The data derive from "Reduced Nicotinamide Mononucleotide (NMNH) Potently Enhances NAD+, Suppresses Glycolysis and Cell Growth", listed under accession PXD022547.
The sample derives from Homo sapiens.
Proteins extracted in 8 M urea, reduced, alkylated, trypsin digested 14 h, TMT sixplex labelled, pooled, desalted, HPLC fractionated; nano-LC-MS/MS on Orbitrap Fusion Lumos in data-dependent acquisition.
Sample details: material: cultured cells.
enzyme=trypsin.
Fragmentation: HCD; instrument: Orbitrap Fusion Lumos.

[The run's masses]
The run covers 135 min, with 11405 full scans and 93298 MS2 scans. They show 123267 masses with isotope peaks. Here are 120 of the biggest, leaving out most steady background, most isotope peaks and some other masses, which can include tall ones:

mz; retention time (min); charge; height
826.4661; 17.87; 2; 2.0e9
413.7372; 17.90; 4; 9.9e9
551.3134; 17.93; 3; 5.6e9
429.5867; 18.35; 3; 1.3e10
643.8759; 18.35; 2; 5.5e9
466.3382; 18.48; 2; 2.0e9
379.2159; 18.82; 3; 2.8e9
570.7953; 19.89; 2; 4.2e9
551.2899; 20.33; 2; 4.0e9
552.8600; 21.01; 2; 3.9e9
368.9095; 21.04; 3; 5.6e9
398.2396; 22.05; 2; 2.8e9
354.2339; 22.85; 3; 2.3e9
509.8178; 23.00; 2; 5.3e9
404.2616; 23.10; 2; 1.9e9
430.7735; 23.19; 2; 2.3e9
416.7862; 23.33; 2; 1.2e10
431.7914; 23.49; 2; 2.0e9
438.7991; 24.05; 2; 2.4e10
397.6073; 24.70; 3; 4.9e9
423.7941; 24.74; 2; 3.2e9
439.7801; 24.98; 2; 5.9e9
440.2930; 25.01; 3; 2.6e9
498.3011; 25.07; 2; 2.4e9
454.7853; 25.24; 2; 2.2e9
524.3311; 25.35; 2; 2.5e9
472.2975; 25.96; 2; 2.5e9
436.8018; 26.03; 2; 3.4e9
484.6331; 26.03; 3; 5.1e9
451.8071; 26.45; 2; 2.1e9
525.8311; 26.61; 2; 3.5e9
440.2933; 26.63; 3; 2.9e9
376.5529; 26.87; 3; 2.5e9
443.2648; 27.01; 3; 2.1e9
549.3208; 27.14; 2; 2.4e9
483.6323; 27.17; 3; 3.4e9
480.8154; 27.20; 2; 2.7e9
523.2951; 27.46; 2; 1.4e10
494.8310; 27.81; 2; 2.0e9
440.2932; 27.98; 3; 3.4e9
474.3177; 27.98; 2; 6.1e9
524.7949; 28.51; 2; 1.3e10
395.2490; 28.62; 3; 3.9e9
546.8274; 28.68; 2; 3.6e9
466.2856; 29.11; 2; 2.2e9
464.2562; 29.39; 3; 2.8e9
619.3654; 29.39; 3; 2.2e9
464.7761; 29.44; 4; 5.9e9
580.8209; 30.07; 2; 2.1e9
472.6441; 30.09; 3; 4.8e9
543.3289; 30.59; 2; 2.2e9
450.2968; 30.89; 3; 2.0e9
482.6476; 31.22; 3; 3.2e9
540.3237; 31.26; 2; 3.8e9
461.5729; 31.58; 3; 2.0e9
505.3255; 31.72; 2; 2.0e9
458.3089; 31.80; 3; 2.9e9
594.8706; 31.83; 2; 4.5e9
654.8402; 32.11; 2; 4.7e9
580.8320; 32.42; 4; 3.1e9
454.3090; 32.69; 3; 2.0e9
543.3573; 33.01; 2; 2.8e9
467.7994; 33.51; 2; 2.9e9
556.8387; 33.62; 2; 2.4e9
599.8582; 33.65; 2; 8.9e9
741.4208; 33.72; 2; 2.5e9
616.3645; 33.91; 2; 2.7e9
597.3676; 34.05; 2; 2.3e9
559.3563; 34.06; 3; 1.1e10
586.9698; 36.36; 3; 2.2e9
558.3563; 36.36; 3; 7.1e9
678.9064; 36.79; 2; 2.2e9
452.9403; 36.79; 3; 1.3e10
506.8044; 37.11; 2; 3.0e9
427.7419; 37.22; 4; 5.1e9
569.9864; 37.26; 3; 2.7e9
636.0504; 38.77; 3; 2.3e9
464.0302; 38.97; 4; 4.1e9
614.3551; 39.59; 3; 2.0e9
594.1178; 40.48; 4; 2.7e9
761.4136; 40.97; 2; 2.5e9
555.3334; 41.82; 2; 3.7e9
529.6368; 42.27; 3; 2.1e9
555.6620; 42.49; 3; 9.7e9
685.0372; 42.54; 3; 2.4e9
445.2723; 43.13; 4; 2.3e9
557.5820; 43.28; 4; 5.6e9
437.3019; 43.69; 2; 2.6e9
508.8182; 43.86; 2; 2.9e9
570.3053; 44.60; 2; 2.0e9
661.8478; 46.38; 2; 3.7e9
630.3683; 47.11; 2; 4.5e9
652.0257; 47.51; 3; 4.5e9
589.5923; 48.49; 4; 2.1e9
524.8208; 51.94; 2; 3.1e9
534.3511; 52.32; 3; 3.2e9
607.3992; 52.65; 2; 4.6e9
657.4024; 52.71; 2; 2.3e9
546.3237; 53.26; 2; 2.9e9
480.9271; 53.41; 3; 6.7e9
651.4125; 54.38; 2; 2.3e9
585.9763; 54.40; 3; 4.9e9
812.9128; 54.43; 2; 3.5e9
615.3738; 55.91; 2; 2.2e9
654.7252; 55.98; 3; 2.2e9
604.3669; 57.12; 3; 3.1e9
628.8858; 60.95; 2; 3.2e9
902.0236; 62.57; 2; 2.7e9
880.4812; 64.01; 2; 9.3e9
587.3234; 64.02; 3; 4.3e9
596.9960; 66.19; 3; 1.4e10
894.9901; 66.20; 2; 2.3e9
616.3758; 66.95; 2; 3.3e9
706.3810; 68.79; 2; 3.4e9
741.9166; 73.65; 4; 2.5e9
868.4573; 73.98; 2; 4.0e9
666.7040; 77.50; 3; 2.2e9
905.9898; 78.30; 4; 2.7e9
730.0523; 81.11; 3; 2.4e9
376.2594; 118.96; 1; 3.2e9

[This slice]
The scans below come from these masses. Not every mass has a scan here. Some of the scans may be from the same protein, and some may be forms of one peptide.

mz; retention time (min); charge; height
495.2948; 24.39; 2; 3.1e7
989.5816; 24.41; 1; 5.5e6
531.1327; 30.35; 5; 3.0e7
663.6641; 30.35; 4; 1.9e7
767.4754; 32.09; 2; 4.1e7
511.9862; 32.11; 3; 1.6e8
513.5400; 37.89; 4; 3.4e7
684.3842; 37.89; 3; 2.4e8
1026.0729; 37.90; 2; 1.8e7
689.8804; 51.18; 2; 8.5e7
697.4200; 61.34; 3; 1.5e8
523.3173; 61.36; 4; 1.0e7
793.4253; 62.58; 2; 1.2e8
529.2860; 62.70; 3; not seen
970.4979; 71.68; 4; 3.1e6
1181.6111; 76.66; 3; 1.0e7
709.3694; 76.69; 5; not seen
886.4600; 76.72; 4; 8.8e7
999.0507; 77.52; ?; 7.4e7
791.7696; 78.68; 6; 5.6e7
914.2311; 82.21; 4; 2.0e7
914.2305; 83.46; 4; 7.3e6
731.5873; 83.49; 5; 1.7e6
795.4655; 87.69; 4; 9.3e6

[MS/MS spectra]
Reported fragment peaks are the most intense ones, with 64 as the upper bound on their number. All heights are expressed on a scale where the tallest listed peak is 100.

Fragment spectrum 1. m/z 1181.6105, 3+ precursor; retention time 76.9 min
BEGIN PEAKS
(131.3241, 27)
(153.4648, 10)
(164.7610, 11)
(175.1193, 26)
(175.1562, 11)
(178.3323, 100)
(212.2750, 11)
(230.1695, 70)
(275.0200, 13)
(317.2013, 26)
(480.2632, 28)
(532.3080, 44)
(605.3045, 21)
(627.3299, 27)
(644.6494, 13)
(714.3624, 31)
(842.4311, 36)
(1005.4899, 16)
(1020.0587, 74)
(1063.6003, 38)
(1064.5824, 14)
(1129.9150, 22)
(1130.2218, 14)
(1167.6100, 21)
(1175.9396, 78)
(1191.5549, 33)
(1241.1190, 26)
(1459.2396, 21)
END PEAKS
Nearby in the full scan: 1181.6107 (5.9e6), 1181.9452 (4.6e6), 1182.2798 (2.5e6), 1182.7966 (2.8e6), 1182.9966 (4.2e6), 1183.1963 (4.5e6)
Peptide: (tmt)-SYFSQYGEVVDC(cam)VIMK(tmt)DK(tmt)TTNQSR
Reliability: 0.90
Lower-ranked matches: nothing close
Fragment assignments: 175.1193 (y1), 605.3045 (y5), 1063.6003 (y7), 532.3080 (y7(2+)), 1020.0587 (y13(2+)), 317.2013 (b1), 480.2632 (b2), 627.3299 (b3), 714.3624 (b4), 842.4311 (b5), 1005.4899 (b6), 1191.5549 (b8), 1175.9396 (precursor-NH3(3+)), 230.1695 (tag ion)

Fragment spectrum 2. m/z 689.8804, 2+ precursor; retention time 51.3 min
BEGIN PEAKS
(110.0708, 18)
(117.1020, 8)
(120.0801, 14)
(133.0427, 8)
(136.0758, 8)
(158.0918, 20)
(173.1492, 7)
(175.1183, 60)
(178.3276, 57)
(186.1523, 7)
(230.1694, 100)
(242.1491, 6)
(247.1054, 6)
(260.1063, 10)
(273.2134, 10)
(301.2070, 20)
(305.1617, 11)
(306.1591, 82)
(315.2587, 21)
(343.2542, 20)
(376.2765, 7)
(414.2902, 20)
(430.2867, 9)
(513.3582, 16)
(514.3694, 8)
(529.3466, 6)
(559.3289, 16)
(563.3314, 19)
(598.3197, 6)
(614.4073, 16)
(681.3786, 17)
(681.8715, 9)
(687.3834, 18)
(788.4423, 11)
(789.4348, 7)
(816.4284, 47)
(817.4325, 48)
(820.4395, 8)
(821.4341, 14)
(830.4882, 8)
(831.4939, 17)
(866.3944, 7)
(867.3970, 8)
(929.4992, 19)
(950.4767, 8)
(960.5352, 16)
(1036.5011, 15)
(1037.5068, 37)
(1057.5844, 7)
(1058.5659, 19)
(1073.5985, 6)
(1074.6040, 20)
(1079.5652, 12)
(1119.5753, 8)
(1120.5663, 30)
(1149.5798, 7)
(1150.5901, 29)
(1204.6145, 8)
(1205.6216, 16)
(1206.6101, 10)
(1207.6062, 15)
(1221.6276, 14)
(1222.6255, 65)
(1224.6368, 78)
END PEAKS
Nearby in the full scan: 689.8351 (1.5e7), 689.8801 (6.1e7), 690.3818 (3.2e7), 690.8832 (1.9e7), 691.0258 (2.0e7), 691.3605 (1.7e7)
Peptide: (tmt)-LSEQELQFR
Reliability: 0.99
Lower-ranked matches: nothing close
Fragment assignments: 175.1183 (y1), 563.3314 (y4), 820.4395 (y6), 1036.5011 (y8), 343.2542 (b1), 430.2867 (b2), 559.3289 (b3), 687.3834 (b4), 816.4284 (b5), 929.4992 (b6), 1057.5844 (b7), 158.0918 (y1-NH3), 305.1617 (y2-NH3), 315.2587 (a1), 681.3786 (precursor-NH3(2+)), 120.0801 (F immonium), 230.1694 (tag ion), 817.4325 (b5 M+1)

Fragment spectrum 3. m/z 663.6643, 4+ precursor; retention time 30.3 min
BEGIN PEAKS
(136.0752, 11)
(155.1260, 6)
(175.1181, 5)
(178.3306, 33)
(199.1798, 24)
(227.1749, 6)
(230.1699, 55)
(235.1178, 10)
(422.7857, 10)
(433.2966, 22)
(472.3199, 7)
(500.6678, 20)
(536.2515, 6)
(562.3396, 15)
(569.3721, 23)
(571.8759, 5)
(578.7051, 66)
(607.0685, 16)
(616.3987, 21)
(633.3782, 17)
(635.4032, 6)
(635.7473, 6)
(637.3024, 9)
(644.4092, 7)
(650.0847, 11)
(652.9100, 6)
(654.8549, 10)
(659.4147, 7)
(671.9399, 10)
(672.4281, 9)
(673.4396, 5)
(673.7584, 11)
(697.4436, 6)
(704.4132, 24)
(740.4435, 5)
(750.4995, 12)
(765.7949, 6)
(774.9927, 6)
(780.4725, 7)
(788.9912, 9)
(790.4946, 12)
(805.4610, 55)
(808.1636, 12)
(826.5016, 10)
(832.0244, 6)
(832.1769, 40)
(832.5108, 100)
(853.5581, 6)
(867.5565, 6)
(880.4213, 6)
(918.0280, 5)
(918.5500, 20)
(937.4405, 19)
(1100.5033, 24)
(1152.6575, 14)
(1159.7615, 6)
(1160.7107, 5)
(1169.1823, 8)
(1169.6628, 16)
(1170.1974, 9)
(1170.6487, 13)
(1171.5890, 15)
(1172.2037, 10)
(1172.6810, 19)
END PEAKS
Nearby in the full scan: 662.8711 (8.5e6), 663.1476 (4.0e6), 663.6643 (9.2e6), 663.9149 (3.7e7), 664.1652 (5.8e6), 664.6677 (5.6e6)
Peptide: (tmt)-KK(tmt)EVAGAK(tmt)PHITAAEGK(tmt)
Reliability: 0.85
Lower-ranked matches: K(tmt)K(tmt)EVAGAK(tmt)PHITAAEGK(tmt) (0.15)
Fragment assignments for the leading candidate: 433.2966 (y2), 562.3396 (y3), 633.3782 (y4), 704.4132 (y5), 805.4610 (y6), 918.5500 (y7), 1152.6575 (y9), 422.7857 (b3(2+)), 472.3199 (b4(2+)), 571.8759 (b7(2+)), 750.4995 (b8(2+)), 500.6678 (b8(3+)), 867.5565 (b10(2+)), 578.7051 (b10(3+)), 616.3987 (b11(3+)), 650.0847 (b12(3+)), 673.7584 (b13(3+)), 697.4436 (b14(3+)), 659.4147 (precursor-NH3(4+)), 230.1699 (tag ion)

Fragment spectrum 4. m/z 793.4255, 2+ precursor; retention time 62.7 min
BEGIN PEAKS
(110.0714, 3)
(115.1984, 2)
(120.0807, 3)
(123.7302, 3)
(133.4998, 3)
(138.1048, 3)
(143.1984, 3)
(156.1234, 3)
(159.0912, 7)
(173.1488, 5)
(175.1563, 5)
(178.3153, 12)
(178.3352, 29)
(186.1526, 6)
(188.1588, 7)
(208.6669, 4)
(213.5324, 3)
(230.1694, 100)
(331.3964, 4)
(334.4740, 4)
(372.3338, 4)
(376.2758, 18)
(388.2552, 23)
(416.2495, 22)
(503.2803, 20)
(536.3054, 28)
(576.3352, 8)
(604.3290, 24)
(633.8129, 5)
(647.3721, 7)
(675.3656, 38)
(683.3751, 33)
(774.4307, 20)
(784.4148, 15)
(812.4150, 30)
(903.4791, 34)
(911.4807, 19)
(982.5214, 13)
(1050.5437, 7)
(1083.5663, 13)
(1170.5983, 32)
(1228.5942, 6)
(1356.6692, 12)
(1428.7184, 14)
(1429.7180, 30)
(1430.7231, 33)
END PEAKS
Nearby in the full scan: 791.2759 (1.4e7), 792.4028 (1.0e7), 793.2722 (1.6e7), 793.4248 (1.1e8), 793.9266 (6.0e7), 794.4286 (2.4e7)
Peptide: (tmt)-WSTAVEFC(cam)K(tmt)
Reliability: 0.99
Lower-ranked matches: nothing close
Fragment assignments: 376.2758 (y1), 536.3054 (y2), 683.3751 (y3), 812.4150 (y4), 911.4807 (y5), 982.5214 (y6), 1083.5663 (y7), 1170.5983 (y8), 416.2495 (b1), 503.2803 (b2), 604.3290 (b3), 675.3656 (b4), 774.4307 (b5), 903.4791 (b6), 1050.5437 (b7), 388.2552 (a1), 576.3352 (a3), 647.3721 (a4), 784.4148 (precursor-H2O(2+)), 120.0807 (F immonium), 159.0912 (W immonium), 230.1694 (tag ion)

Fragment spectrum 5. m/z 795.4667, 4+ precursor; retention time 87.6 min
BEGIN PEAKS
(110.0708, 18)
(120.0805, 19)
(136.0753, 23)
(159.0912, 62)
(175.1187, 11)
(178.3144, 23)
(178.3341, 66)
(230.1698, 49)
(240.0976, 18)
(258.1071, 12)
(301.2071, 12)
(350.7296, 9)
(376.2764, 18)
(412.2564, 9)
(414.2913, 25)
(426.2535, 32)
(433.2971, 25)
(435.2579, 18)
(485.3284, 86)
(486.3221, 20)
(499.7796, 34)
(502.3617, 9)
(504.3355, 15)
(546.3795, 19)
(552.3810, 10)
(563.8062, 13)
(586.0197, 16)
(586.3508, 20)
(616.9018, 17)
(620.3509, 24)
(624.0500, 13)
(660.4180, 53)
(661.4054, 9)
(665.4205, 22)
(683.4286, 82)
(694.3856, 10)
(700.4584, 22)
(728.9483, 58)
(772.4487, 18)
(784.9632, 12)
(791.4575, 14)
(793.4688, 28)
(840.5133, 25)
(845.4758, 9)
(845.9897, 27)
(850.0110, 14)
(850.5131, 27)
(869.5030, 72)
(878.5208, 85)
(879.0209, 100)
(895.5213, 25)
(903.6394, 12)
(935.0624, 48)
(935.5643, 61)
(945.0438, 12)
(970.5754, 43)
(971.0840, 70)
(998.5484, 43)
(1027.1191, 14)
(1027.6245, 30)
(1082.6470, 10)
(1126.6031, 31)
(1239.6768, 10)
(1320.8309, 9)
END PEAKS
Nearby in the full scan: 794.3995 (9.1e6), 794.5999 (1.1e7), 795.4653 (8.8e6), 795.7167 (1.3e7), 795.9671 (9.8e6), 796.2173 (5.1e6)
Peptide: (tmt)-ALAPTWEQLALGLEHSETVK(tmt)IGK(tmt)
Reliability: 0.99
Lower-ranked matches: nothing close
Fragment assignments: 376.2764 (y1), 433.2971 (y2), 546.3795 (y3), 903.6394 (y4), 552.3810 (y6(2+)), 616.9018 (y7(2+)), 660.4180 (y8(2+)), 728.9483 (y9(2+)), 793.4688 (y10(2+)), 850.0110 (y11(2+)), 878.5208 (y12(2+)), 586.0197 (y12(3+)), 935.0624 (y13(2+)), 970.5754 (y14(2+)), 1027.1191 (y15(2+)), 301.2071 (b1), 414.2913 (b2), 485.3284 (b3), 683.4286 (b5), 869.5030 (b6), 998.5484 (b7), 1126.6031 (b8), 1082.6470 (y16-NH3(2+)), 665.4205 (b5-H2O), 240.0976 (internal EQ-H2O), 258.1071 (internal EQ), 110.0708 (H immonium), 159.0912 (W immonium), 230.1698 (tag ion), 586.3508 (y12(3+) M+1), 850.5131 (y11(2+) M+1), 879.0209 (y12(2+) M+1), 935.5643 (y13(2+) M+1), 971.0840 (y14(2+) M+1), 1027.6245 (y15(2+) M+1)

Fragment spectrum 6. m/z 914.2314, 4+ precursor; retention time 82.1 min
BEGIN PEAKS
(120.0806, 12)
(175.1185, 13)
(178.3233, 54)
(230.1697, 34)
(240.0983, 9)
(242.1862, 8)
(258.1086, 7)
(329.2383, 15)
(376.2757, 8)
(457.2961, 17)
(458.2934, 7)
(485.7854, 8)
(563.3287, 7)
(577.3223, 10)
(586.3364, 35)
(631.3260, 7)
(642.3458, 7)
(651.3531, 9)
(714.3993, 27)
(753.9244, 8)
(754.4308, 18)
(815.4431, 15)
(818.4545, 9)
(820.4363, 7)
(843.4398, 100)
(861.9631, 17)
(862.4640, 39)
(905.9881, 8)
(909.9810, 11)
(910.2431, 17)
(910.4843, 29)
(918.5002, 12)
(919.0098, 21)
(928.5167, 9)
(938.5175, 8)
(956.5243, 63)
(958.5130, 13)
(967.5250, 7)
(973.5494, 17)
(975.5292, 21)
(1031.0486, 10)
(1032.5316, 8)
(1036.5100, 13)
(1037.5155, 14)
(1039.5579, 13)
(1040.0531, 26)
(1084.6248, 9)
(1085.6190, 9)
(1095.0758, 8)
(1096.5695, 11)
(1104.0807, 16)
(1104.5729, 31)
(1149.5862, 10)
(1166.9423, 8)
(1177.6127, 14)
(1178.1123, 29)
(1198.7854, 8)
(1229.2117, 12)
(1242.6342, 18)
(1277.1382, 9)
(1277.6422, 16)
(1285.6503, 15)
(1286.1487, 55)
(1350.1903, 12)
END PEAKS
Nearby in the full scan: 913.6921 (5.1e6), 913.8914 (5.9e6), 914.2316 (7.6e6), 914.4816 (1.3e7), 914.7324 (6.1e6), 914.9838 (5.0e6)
Compared with scan 2, this peptide measures about 2275.15 Da heavier. Shared peaks include scan 2's y1, y4, y6 and y8.
Peptide: VQEQELK(tmt)SEFEQNLSEK(tmt)LSEQELQFR
Reliability: 0.99
Lower-ranked matches: nothing close
Fragment assignments: 175.1185 (y1), 563.3287 (y4), 820.4363 (y6), 1036.5100 (y8), 1149.5862 (y9), 753.9244 (y10(2+)), 818.4545 (y11(2+)), 861.9631 (y12(2+)), 918.5002 (y13(2+)), 975.5292 (y14(2+)), 1039.5579 (y15(2+)), 1104.0807 (y16(2+)), 1177.6127 (y17(2+)), 1285.6503 (y19(2+)), 1084.6248 (b7), 586.3364 (b8(2+)), 1031.0486 (y15-NH3(2+)), 1095.0758 (y16-H2O(2+)), 1277.1382 (y19-NH3(2+)), 577.3223 (b8-H2O(2+)), 642.3458 (b9-NH3(2+)), 909.9810 (precursor-NH3(4+)), 120.0806 (F immonium), 230.1697 (tag ion), 919.0098 (y13(2+) M+1), 1037.5155 (y8 M+1), 1040.0531 (y15(2+) M+1), 1085.6190 (b7 M+1), 1104.5729 (y16(2+) M+1), 1178.1123 (y17(2+) M+1), 1277.6422 (y19-NH3(2+) M+1)

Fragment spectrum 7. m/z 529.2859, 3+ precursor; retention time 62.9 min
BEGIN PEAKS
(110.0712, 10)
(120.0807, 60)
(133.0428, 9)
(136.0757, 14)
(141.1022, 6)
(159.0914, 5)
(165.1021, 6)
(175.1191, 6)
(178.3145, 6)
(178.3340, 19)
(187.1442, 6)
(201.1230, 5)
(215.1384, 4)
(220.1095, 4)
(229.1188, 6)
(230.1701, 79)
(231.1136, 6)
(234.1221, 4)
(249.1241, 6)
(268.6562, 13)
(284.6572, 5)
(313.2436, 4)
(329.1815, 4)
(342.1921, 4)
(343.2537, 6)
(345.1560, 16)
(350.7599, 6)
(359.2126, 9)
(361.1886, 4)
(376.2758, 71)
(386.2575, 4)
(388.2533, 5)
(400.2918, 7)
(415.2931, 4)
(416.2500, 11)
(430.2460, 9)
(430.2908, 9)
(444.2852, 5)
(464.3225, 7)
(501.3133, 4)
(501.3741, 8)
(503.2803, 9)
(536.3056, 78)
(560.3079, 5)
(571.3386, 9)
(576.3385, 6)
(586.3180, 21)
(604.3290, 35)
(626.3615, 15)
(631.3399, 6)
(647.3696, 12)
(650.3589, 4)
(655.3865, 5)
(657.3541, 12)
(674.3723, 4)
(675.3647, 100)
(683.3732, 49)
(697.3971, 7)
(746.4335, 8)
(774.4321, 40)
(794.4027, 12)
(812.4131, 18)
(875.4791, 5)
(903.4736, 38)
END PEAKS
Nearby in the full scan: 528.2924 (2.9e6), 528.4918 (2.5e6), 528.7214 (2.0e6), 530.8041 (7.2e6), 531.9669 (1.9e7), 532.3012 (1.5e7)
Same neutral mass as scan 4, at another charge and at about the same time. Recurring here: scan 4's b3, b4, b5, b6, y1, y2, y3 and y4.
Peptide: (tmt)-WSTAVEFC(cam)K(tmt)
Reliability: 0.99
Lower-ranked matches: nothing close
Fragment assignments: 376.2758 (y1), 536.3056 (y2), 268.6562 (y2(2+)), 683.3732 (y3), 342.1921 (y3(2+)), 812.4131 (y4), 416.2500 (b1), 503.2803 (b2), 604.3290 (b3), 675.3647 (b4), 774.4321 (b5), 903.4736 (b6), 794.4027 (y4-H2O), 586.3180 (b3-H2O), 657.3541 (b4-H2O), 388.2533 (a1), 576.3385 (a3), 647.3696 (a4), 746.4335 (a5), 875.4791 (a6), 201.1230 (internal VE-CO), 229.1188 (internal VE), 120.0807 (F immonium), 133.0428 (C(cam) immonium), 159.0914 (W immonium), 230.1701 (tag ion)

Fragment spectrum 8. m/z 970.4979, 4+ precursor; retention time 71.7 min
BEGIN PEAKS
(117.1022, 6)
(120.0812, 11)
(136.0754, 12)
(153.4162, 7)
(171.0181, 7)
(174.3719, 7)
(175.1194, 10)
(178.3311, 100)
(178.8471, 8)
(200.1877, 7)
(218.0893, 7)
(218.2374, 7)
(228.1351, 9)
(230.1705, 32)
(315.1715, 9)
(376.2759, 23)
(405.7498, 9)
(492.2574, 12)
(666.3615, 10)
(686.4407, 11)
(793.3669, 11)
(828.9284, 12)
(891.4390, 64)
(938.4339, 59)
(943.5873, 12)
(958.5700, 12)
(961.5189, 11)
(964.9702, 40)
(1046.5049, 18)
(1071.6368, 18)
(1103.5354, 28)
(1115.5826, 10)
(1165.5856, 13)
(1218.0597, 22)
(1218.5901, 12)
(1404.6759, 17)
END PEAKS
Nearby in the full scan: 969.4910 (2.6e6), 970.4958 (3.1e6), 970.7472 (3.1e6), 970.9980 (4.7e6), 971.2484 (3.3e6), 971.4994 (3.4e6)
Peptide: LNSASLK(tmt)QPYITQNYFPVGTVVEYEC(cam)RPGYR
Reliability: 0.90
Lower-ranked matches: nothing close
Fragment assignments: 175.1194 (y1), 492.2574 (y4), 793.3669 (y13(2+)), 891.4390 (y15(2+)), 964.9702 (y16(2+)), 1046.5049 (y17(2+)), 1103.5354 (y18(2+)), 1404.6759 (y23(2+)), 228.1351 (b2), 315.1715 (b3), 943.5873 (b7), 1071.6368 (b8), 686.4407 (internal SLK(tmt)Q), 120.0812 (F immonium), 136.0754 (Y immonium), 230.1705 (tag ion)

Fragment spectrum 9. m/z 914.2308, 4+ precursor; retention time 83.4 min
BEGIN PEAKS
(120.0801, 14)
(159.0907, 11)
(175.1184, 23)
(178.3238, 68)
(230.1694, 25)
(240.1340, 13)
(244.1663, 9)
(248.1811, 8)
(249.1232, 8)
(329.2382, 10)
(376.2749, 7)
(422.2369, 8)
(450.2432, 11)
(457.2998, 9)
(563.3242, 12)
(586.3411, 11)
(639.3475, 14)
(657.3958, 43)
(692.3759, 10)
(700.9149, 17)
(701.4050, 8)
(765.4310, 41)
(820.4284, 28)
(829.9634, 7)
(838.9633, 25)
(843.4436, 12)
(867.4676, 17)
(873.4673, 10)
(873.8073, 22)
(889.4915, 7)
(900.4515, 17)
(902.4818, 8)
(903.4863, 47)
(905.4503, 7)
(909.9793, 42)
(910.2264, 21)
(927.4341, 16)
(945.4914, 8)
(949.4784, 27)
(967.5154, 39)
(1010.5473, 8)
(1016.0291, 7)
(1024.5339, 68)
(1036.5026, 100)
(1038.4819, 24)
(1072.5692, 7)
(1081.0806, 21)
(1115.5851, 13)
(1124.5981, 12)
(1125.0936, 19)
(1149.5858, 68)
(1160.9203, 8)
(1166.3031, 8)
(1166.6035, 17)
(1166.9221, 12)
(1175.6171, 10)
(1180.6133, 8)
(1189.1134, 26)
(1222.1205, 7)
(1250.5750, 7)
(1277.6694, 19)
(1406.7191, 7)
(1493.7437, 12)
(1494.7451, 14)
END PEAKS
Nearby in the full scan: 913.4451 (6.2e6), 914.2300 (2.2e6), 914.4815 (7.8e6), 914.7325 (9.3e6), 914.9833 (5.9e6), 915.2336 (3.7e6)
Same precursor as scan 6. The peaks in common include that scan's b8(2+), y1, y4, y6, y8 and y9.
Peptide: VQEQELK(tmt)SEFEQNLSEK(tmt)LSEQELQFR
Reliability: 0.90
Lower-ranked matches: nothing close
Fragment assignments: 175.1184 (y1), 450.2432 (y3), 563.3242 (y4), 692.3759 (y5), 820.4284 (y6), 949.4784 (y7), 1036.5026 (y8), 1149.5858 (y9), 586.3411 (b8(2+)), 873.4673 (b18(3+)), 902.4818 (b19(3+)), 945.4914 (b20(3+)), 909.9793 (precursor-NH3(4+)), 120.0801 (F immonium), 230.1694 (tag ion), 873.8073 (b18(3+) M+1), 910.2264 (precursor-NH3(4+) M+1)

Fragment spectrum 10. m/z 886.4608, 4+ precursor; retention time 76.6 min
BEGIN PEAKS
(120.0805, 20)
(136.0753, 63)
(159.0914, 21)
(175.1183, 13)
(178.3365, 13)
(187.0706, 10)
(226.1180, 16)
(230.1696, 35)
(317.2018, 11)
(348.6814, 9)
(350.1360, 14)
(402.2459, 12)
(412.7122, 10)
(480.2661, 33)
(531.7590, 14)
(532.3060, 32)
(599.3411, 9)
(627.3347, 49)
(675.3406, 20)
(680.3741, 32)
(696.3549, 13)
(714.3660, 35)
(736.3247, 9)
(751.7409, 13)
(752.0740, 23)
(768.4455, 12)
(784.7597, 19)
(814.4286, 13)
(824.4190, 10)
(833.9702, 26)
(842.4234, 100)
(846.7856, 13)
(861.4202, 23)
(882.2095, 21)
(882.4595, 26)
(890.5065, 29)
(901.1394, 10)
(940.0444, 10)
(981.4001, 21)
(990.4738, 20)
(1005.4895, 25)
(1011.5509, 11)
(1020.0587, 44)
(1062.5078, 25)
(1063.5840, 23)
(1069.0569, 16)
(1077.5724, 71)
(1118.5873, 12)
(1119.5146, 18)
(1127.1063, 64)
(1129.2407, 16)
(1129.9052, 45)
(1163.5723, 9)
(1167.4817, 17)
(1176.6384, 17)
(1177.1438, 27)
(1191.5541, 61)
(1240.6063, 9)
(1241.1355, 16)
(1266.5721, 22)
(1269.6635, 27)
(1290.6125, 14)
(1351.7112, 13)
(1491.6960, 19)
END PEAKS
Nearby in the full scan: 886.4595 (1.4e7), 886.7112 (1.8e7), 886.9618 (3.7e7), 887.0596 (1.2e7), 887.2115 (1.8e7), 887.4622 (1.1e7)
Same neutral mass as scan 1, at another charge and at about the same time. Shared peaks include that scan's b3, b4, b5, b6, b8, y1, y7(2+) and y13(2+).
Peptide: (tmt)-SYFSQYGEVVDC(cam)VIMK(tmt)DK(tmt)TTNQSR
Reliability: 0.99
Lower-ranked matches: nothing close
Fragment assignments: 175.1183 (y1), 532.3060 (y7(2+)), 768.4455 (y9(2+)), 833.9702 (y10(2+)), 890.5065 (y11(2+)), 940.0444 (y12(2+)), 1020.0587 (y13(2+)), 680.3741 (y13(3+)), 1077.5724 (y14(2+)), 1127.1063 (y15(2+)), 751.7409 (y15(3+)), 1176.6384 (y16(2+)), 784.7597 (y16(3+)), 1269.6635 (y18(2+)), 846.7856 (y18(3+)), 901.1394 (y19(3+)), 317.2018 (b1), 480.2661 (b2), 627.3347 (b3), 714.3660 (b4), 842.4234 (b5), 1005.4895 (b6), 1062.5078 (b7), 1191.5541 (b8), 1290.6125 (b9), 1240.6063 (b17(2+)), 1011.5509 (y13-NH3(2+)), 1069.0569 (y14-NH3(2+)), 1118.5873 (y15-NH3(2+)), 696.3549 (b4-H2O), 824.4190 (b5-H2O), 599.3411 (a3), 814.4286 (a5), 882.2095 (precursor-NH3(4+)), 187.0706 (internal GE), 350.1360 (internal YGE), 120.0805 (F immonium), 136.0753 (Y immonium), 230.1696 (tag ion), 752.0740 (y15(3+) M+1), 882.4595 (precursor-NH3(4+) M+1), 1177.1438 (y16(2+) M+1)

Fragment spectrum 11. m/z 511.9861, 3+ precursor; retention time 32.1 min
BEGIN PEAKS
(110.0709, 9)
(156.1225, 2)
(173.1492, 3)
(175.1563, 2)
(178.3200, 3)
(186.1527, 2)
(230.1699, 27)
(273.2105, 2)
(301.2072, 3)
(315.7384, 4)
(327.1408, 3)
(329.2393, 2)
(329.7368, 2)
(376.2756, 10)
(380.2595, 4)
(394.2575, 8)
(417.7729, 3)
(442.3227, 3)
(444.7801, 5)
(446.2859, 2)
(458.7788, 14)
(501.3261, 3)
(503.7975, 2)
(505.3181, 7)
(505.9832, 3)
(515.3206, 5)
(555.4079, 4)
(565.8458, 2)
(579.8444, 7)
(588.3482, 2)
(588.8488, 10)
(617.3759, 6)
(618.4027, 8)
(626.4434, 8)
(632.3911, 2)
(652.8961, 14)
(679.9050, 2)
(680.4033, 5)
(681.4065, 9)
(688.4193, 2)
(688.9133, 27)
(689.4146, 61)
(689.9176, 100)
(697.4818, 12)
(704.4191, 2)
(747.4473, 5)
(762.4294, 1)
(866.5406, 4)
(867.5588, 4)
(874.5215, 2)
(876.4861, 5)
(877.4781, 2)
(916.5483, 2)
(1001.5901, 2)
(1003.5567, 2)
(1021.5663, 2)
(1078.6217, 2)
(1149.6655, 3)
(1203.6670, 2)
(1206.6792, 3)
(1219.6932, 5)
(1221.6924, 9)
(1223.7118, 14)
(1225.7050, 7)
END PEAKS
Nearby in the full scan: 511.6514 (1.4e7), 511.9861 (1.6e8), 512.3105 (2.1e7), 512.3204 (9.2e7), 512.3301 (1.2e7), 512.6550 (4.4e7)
Peptide: (tmt)-AK(tmt)EELEK(tmt)
Reliability: 0.99
Lower-ranked matches: nothing close
Fragment assignments: 376.2756 (y1), 505.3181 (y2), 618.4027 (y3), 747.4473 (y4), 876.4861 (y5), 617.3759 (y6(2+)), 301.2072 (b1), 329.7368 (b2(2+)), 394.2575 (b3(2+)), 916.5483 (b4), 458.7788 (b4(2+)), 515.3206 (b5(2+)), 579.8444 (b6(2+)), 273.2105 (a1), 505.9832 (precursor-H2O(3+)), 230.1699 (tag ion)

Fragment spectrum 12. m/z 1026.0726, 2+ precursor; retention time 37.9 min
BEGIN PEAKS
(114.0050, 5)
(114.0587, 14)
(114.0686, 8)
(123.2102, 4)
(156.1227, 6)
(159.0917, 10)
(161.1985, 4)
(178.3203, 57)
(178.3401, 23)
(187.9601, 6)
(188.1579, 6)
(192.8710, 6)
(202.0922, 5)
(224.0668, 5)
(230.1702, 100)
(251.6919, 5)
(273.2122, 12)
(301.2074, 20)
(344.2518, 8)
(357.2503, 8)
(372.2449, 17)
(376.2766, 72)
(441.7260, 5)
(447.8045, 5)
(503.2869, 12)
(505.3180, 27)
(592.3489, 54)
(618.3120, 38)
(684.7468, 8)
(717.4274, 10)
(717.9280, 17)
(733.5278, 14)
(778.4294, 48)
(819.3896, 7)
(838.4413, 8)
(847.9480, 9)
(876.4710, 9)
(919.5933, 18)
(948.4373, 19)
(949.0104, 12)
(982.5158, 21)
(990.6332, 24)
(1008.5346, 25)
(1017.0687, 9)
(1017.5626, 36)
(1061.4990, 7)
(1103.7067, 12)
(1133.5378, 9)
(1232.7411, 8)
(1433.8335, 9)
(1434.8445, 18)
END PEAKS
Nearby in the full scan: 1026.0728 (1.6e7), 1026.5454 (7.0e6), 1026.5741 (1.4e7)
Peptide: (tmt)-AAMDNSEIAGEK(tmt)K(tmt)
Reliability: 0.99
Lower-ranked matches: nothing close
Fragment assignments: 376.2766 (y1), 733.5278 (y2), 919.5933 (y4), 990.6332 (y5), 1103.7067 (y6), 1232.7411 (y7), 1433.8335 (y9), 717.4274 (y9(2+)), 301.2074 (b1), 372.2449 (b2), 503.2869 (b3), 618.3120 (b4), 819.3896 (b6), 948.4373 (b7), 1061.4990 (b8), 838.4413 (b12(2+)), 273.2122 (a1), 344.2518 (a2), 1017.0687 (precursor-H2O(2+)), 1017.5626 (precursor-NH3(2+)), 230.1702 (tag ion), 717.9280 (y9(2+) M+1)

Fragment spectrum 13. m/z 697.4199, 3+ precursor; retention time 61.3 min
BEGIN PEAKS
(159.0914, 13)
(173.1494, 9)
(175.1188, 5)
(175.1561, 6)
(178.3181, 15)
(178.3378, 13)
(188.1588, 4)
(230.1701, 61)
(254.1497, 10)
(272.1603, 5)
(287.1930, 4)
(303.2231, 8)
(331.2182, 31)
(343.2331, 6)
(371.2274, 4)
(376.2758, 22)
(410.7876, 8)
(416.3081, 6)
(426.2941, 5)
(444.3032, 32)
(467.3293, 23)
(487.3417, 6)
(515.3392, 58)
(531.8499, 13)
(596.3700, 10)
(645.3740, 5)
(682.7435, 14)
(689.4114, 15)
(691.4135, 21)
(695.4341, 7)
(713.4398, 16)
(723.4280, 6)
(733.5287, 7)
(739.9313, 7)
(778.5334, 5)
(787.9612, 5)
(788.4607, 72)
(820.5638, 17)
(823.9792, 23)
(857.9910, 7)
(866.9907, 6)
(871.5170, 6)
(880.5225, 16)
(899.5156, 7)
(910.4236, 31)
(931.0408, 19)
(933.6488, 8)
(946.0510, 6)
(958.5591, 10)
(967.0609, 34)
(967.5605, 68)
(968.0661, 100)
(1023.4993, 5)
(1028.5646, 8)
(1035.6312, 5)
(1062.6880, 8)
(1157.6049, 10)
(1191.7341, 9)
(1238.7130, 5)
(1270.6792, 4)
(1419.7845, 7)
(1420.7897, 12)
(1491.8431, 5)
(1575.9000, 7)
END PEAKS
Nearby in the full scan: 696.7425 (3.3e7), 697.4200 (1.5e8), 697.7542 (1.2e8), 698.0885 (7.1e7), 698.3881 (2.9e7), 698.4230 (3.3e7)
Peptide: (tmt)-TLAPTWEELSK(tmt)K(tmt)
Reliability: 0.99
Lower-ranked matches: nothing close
Fragment assignments: 376.2758 (y1), 733.5287 (y2), 820.5638 (y3), 410.7876 (y3(2+)), 933.6488 (y4), 467.3293 (y4(2+)), 1062.6880 (y5), 531.8499 (y5(2+)), 1191.7341 (y6), 596.3700 (y6(2+)), 689.4114 (y7(2+)), 739.9313 (y8(2+)), 1575.9000 (y9), 788.4607 (y9(2+)), 823.9792 (y10(2+)), 880.5225 (y11(2+)), 331.2182 (b1), 444.3032 (b2), 515.3392 (b3), 713.4398 (b5), 899.5156 (b6), 1028.5646 (b7), 1157.6049 (b8), 1270.6792 (b9), 857.9910 (b11(2+)), 871.5170 (y11-H2O(2+)), 426.2941 (b2-H2O), 695.4341 (b5-H2O), 303.2231 (a1), 416.3081 (a2), 487.3417 (a3), 691.4135 (precursor-H2O(3+)), 159.0914 (W immonium), 230.1701 (tag ion)

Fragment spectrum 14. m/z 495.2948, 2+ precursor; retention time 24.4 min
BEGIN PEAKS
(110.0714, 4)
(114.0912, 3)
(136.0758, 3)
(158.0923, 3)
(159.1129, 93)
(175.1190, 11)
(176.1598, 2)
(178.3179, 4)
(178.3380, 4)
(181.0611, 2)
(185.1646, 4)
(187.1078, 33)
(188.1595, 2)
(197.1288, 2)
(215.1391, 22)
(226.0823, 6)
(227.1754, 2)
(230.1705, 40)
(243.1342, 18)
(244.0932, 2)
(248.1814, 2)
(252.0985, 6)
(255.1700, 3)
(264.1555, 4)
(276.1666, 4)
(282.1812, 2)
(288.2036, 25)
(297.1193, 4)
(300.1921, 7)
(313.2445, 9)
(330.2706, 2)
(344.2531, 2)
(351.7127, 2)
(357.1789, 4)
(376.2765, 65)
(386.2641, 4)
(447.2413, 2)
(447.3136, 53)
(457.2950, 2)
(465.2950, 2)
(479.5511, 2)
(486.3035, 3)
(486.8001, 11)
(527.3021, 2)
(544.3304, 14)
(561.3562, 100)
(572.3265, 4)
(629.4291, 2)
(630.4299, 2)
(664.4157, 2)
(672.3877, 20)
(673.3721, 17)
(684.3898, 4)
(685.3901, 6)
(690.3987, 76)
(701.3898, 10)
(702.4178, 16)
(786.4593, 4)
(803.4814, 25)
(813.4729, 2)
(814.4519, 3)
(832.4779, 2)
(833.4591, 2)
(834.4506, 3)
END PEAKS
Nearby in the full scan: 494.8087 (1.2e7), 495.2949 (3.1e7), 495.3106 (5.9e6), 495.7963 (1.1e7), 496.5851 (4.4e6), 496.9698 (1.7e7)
Peptide: SVIENAK(tmt)
Reliability: 0.95
Lower-ranked matches: nothing close
Fragment assignments: 376.2765 (y1), 447.3136 (y2), 561.3562 (y3), 690.3987 (y4), 803.4814 (y5), 187.1078 (b2), 300.1921 (b3), 544.3304 (y3-NH3), 672.3877 (y4-H2O), 673.3721 (y4-NH3), 786.4593 (y5-NH3), 282.1812 (b3-H2O), 159.1129 (a2), 215.1391 (internal IE-CO), 226.0823 (internal EN-H2O), 243.1342 (internal IE), 244.0932 (internal EN), 357.1789 (internal IEN), 230.1705 (tag ion)

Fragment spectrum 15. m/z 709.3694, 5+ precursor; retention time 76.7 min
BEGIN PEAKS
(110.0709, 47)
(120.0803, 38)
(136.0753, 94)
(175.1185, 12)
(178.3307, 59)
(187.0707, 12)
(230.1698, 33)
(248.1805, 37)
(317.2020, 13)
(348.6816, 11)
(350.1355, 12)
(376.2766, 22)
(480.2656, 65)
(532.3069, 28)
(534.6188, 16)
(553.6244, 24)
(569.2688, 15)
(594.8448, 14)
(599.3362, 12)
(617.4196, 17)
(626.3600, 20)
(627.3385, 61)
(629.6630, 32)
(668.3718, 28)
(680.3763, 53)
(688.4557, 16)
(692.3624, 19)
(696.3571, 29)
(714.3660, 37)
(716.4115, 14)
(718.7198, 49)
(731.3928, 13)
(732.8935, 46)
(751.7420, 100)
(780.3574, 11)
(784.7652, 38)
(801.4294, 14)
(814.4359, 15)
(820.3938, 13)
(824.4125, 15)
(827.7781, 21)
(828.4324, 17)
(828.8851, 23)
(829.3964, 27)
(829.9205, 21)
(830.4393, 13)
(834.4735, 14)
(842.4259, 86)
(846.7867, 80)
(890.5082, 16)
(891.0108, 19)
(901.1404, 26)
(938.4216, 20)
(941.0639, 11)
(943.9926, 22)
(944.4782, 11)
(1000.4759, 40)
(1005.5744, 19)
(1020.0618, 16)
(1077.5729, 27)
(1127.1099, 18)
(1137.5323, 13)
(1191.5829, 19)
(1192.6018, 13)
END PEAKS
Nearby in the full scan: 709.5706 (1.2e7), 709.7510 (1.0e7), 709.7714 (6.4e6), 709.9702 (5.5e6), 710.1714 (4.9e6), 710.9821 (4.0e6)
The same neutral mass as scan 1, at another charge and at about the same time. Recurring here: that scan's b1, b2, b3, b4, b5, y1, y7(2+) and y13(2+).
Peptide: (tmt)-SYFSQYGEVVDC(cam)VIMK(tmt)DK(tmt)TTNQSR
Reliability: 0.99
Lower-ranked matches: nothing close
Fragment assignments: 175.1185 (y1), 532.3069 (y7(2+)), 890.5082 (y11(2+)), 1020.0618 (y13(2+)), 680.3763 (y13(3+)), 1077.5729 (y14(2+)), 718.7198 (y14(3+)), 1127.1099 (y15(2+)), 751.7420 (y15(3+)), 784.7652 (y16(3+)), 827.7781 (y17(3+)), 846.7867 (y18(3+)), 901.1404 (y19(3+)), 317.2020 (b1), 480.2656 (b2), 627.3385 (b3), 714.3660 (b4), 842.4259 (b5), 696.3571 (b4-H2O), 824.4125 (b5-H2O), 599.3362 (a3), 814.4359 (a5), 187.0707 (internal GE), 350.1355 (internal YGE), 120.0803 (F immonium), 136.0753 (Y immonium), 230.1698 (tag ion), 891.0108 (y11(2+) M+1)

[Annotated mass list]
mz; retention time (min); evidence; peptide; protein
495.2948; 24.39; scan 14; SVIENAK(tmt); IMMT (or a close relative)
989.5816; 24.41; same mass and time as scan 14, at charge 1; SVIENAK(tmt); IMMT (or a close relative)
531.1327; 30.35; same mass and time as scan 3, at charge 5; (tmt)-KK(tmt)EVAGAK(tmt)PHITAAEGK(tmt) (site uncertain); IMMT
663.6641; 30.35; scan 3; (tmt)-KK(tmt)EVAGAK(tmt)PHITAAEGK(tmt) (site uncertain); IMMT
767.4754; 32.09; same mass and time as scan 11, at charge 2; (tmt)-AK(tmt)EELEK(tmt); IMMT
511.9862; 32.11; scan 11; (tmt)-AK(tmt)EELEK(tmt); IMMT
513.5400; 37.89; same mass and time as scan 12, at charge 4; (tmt)-AAMDNSEIAGEK(tmt)K(tmt); IMMT
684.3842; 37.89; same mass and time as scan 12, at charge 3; (tmt)-AAMDNSEIAGEK(tmt)K(tmt); IMMT
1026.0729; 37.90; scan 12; (tmt)-AAMDNSEIAGEK(tmt)K(tmt); IMMT
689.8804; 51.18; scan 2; (tmt)-LSEQELQFR; IMMT
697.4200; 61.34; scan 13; (tmt)-TLAPTWEELSK(tmt)K(tmt); TXNDC5
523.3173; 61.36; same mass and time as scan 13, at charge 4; (tmt)-TLAPTWEELSK(tmt)K(tmt); TXNDC5
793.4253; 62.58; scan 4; (tmt)-WSTAVEFC(cam)K(tmt); CD55
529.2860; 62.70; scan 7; (tmt)-WSTAVEFC(cam)K(tmt); CD55
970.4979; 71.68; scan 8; LNSASLK(tmt)QPYITQNYFPVGTVVEYEC(cam)RPGYR; CD55
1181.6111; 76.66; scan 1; (tmt)-SYFSQYGEVVDC(cam)VIMK(tmt)DK(tmt)TTNQSR; DAZAP1
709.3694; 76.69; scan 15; (tmt)-SYFSQYGEVVDC(cam)VIMK(tmt)DK(tmt)TTNQSR; DAZAP1
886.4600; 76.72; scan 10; (tmt)-SYFSQYGEVVDC(cam)VIMK(tmt)DK(tmt)TTNQSR; DAZAP1
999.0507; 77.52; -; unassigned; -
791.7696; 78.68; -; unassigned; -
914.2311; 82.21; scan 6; VQEQELK(tmt)SEFEQNLSEK(tmt)LSEQELQFR; IMMT
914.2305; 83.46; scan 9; VQEQELK(tmt)SEFEQNLSEK(tmt)LSEQELQFR; IMMT
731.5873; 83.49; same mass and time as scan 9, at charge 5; VQEQELK(tmt)SEFEQNLSEK(tmt)LSEQELQFR; IMMT
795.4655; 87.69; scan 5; (tmt)-ALAPTWEQLALGLEHSETVK(tmt)IGK(tmt); TXNDC5

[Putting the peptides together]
- Scans 2, 3, 6, 9, 11, 12 and 14: 6 peptides of MICOS complex subunit MIC60 (IMMT, Q16891). These scans cover residues 258-270, 298-304, 307-330 and 500-525 of its 758 residues. 1 of the peptides could also come from a close relative.
- Scans 4, 7 and 8: 2 peptides of Complement decay-accelerating factor (CD55, P08174). These scans cover residues 104-134 and 151-159 of its 381 residues.
- Scans 5 and 13: 2 peptides of Thioredoxin domain-containing protein 5 (TXNDC5, Q8NBS9). These scans cover residues 222-244 and 355-366 of its 432 residues.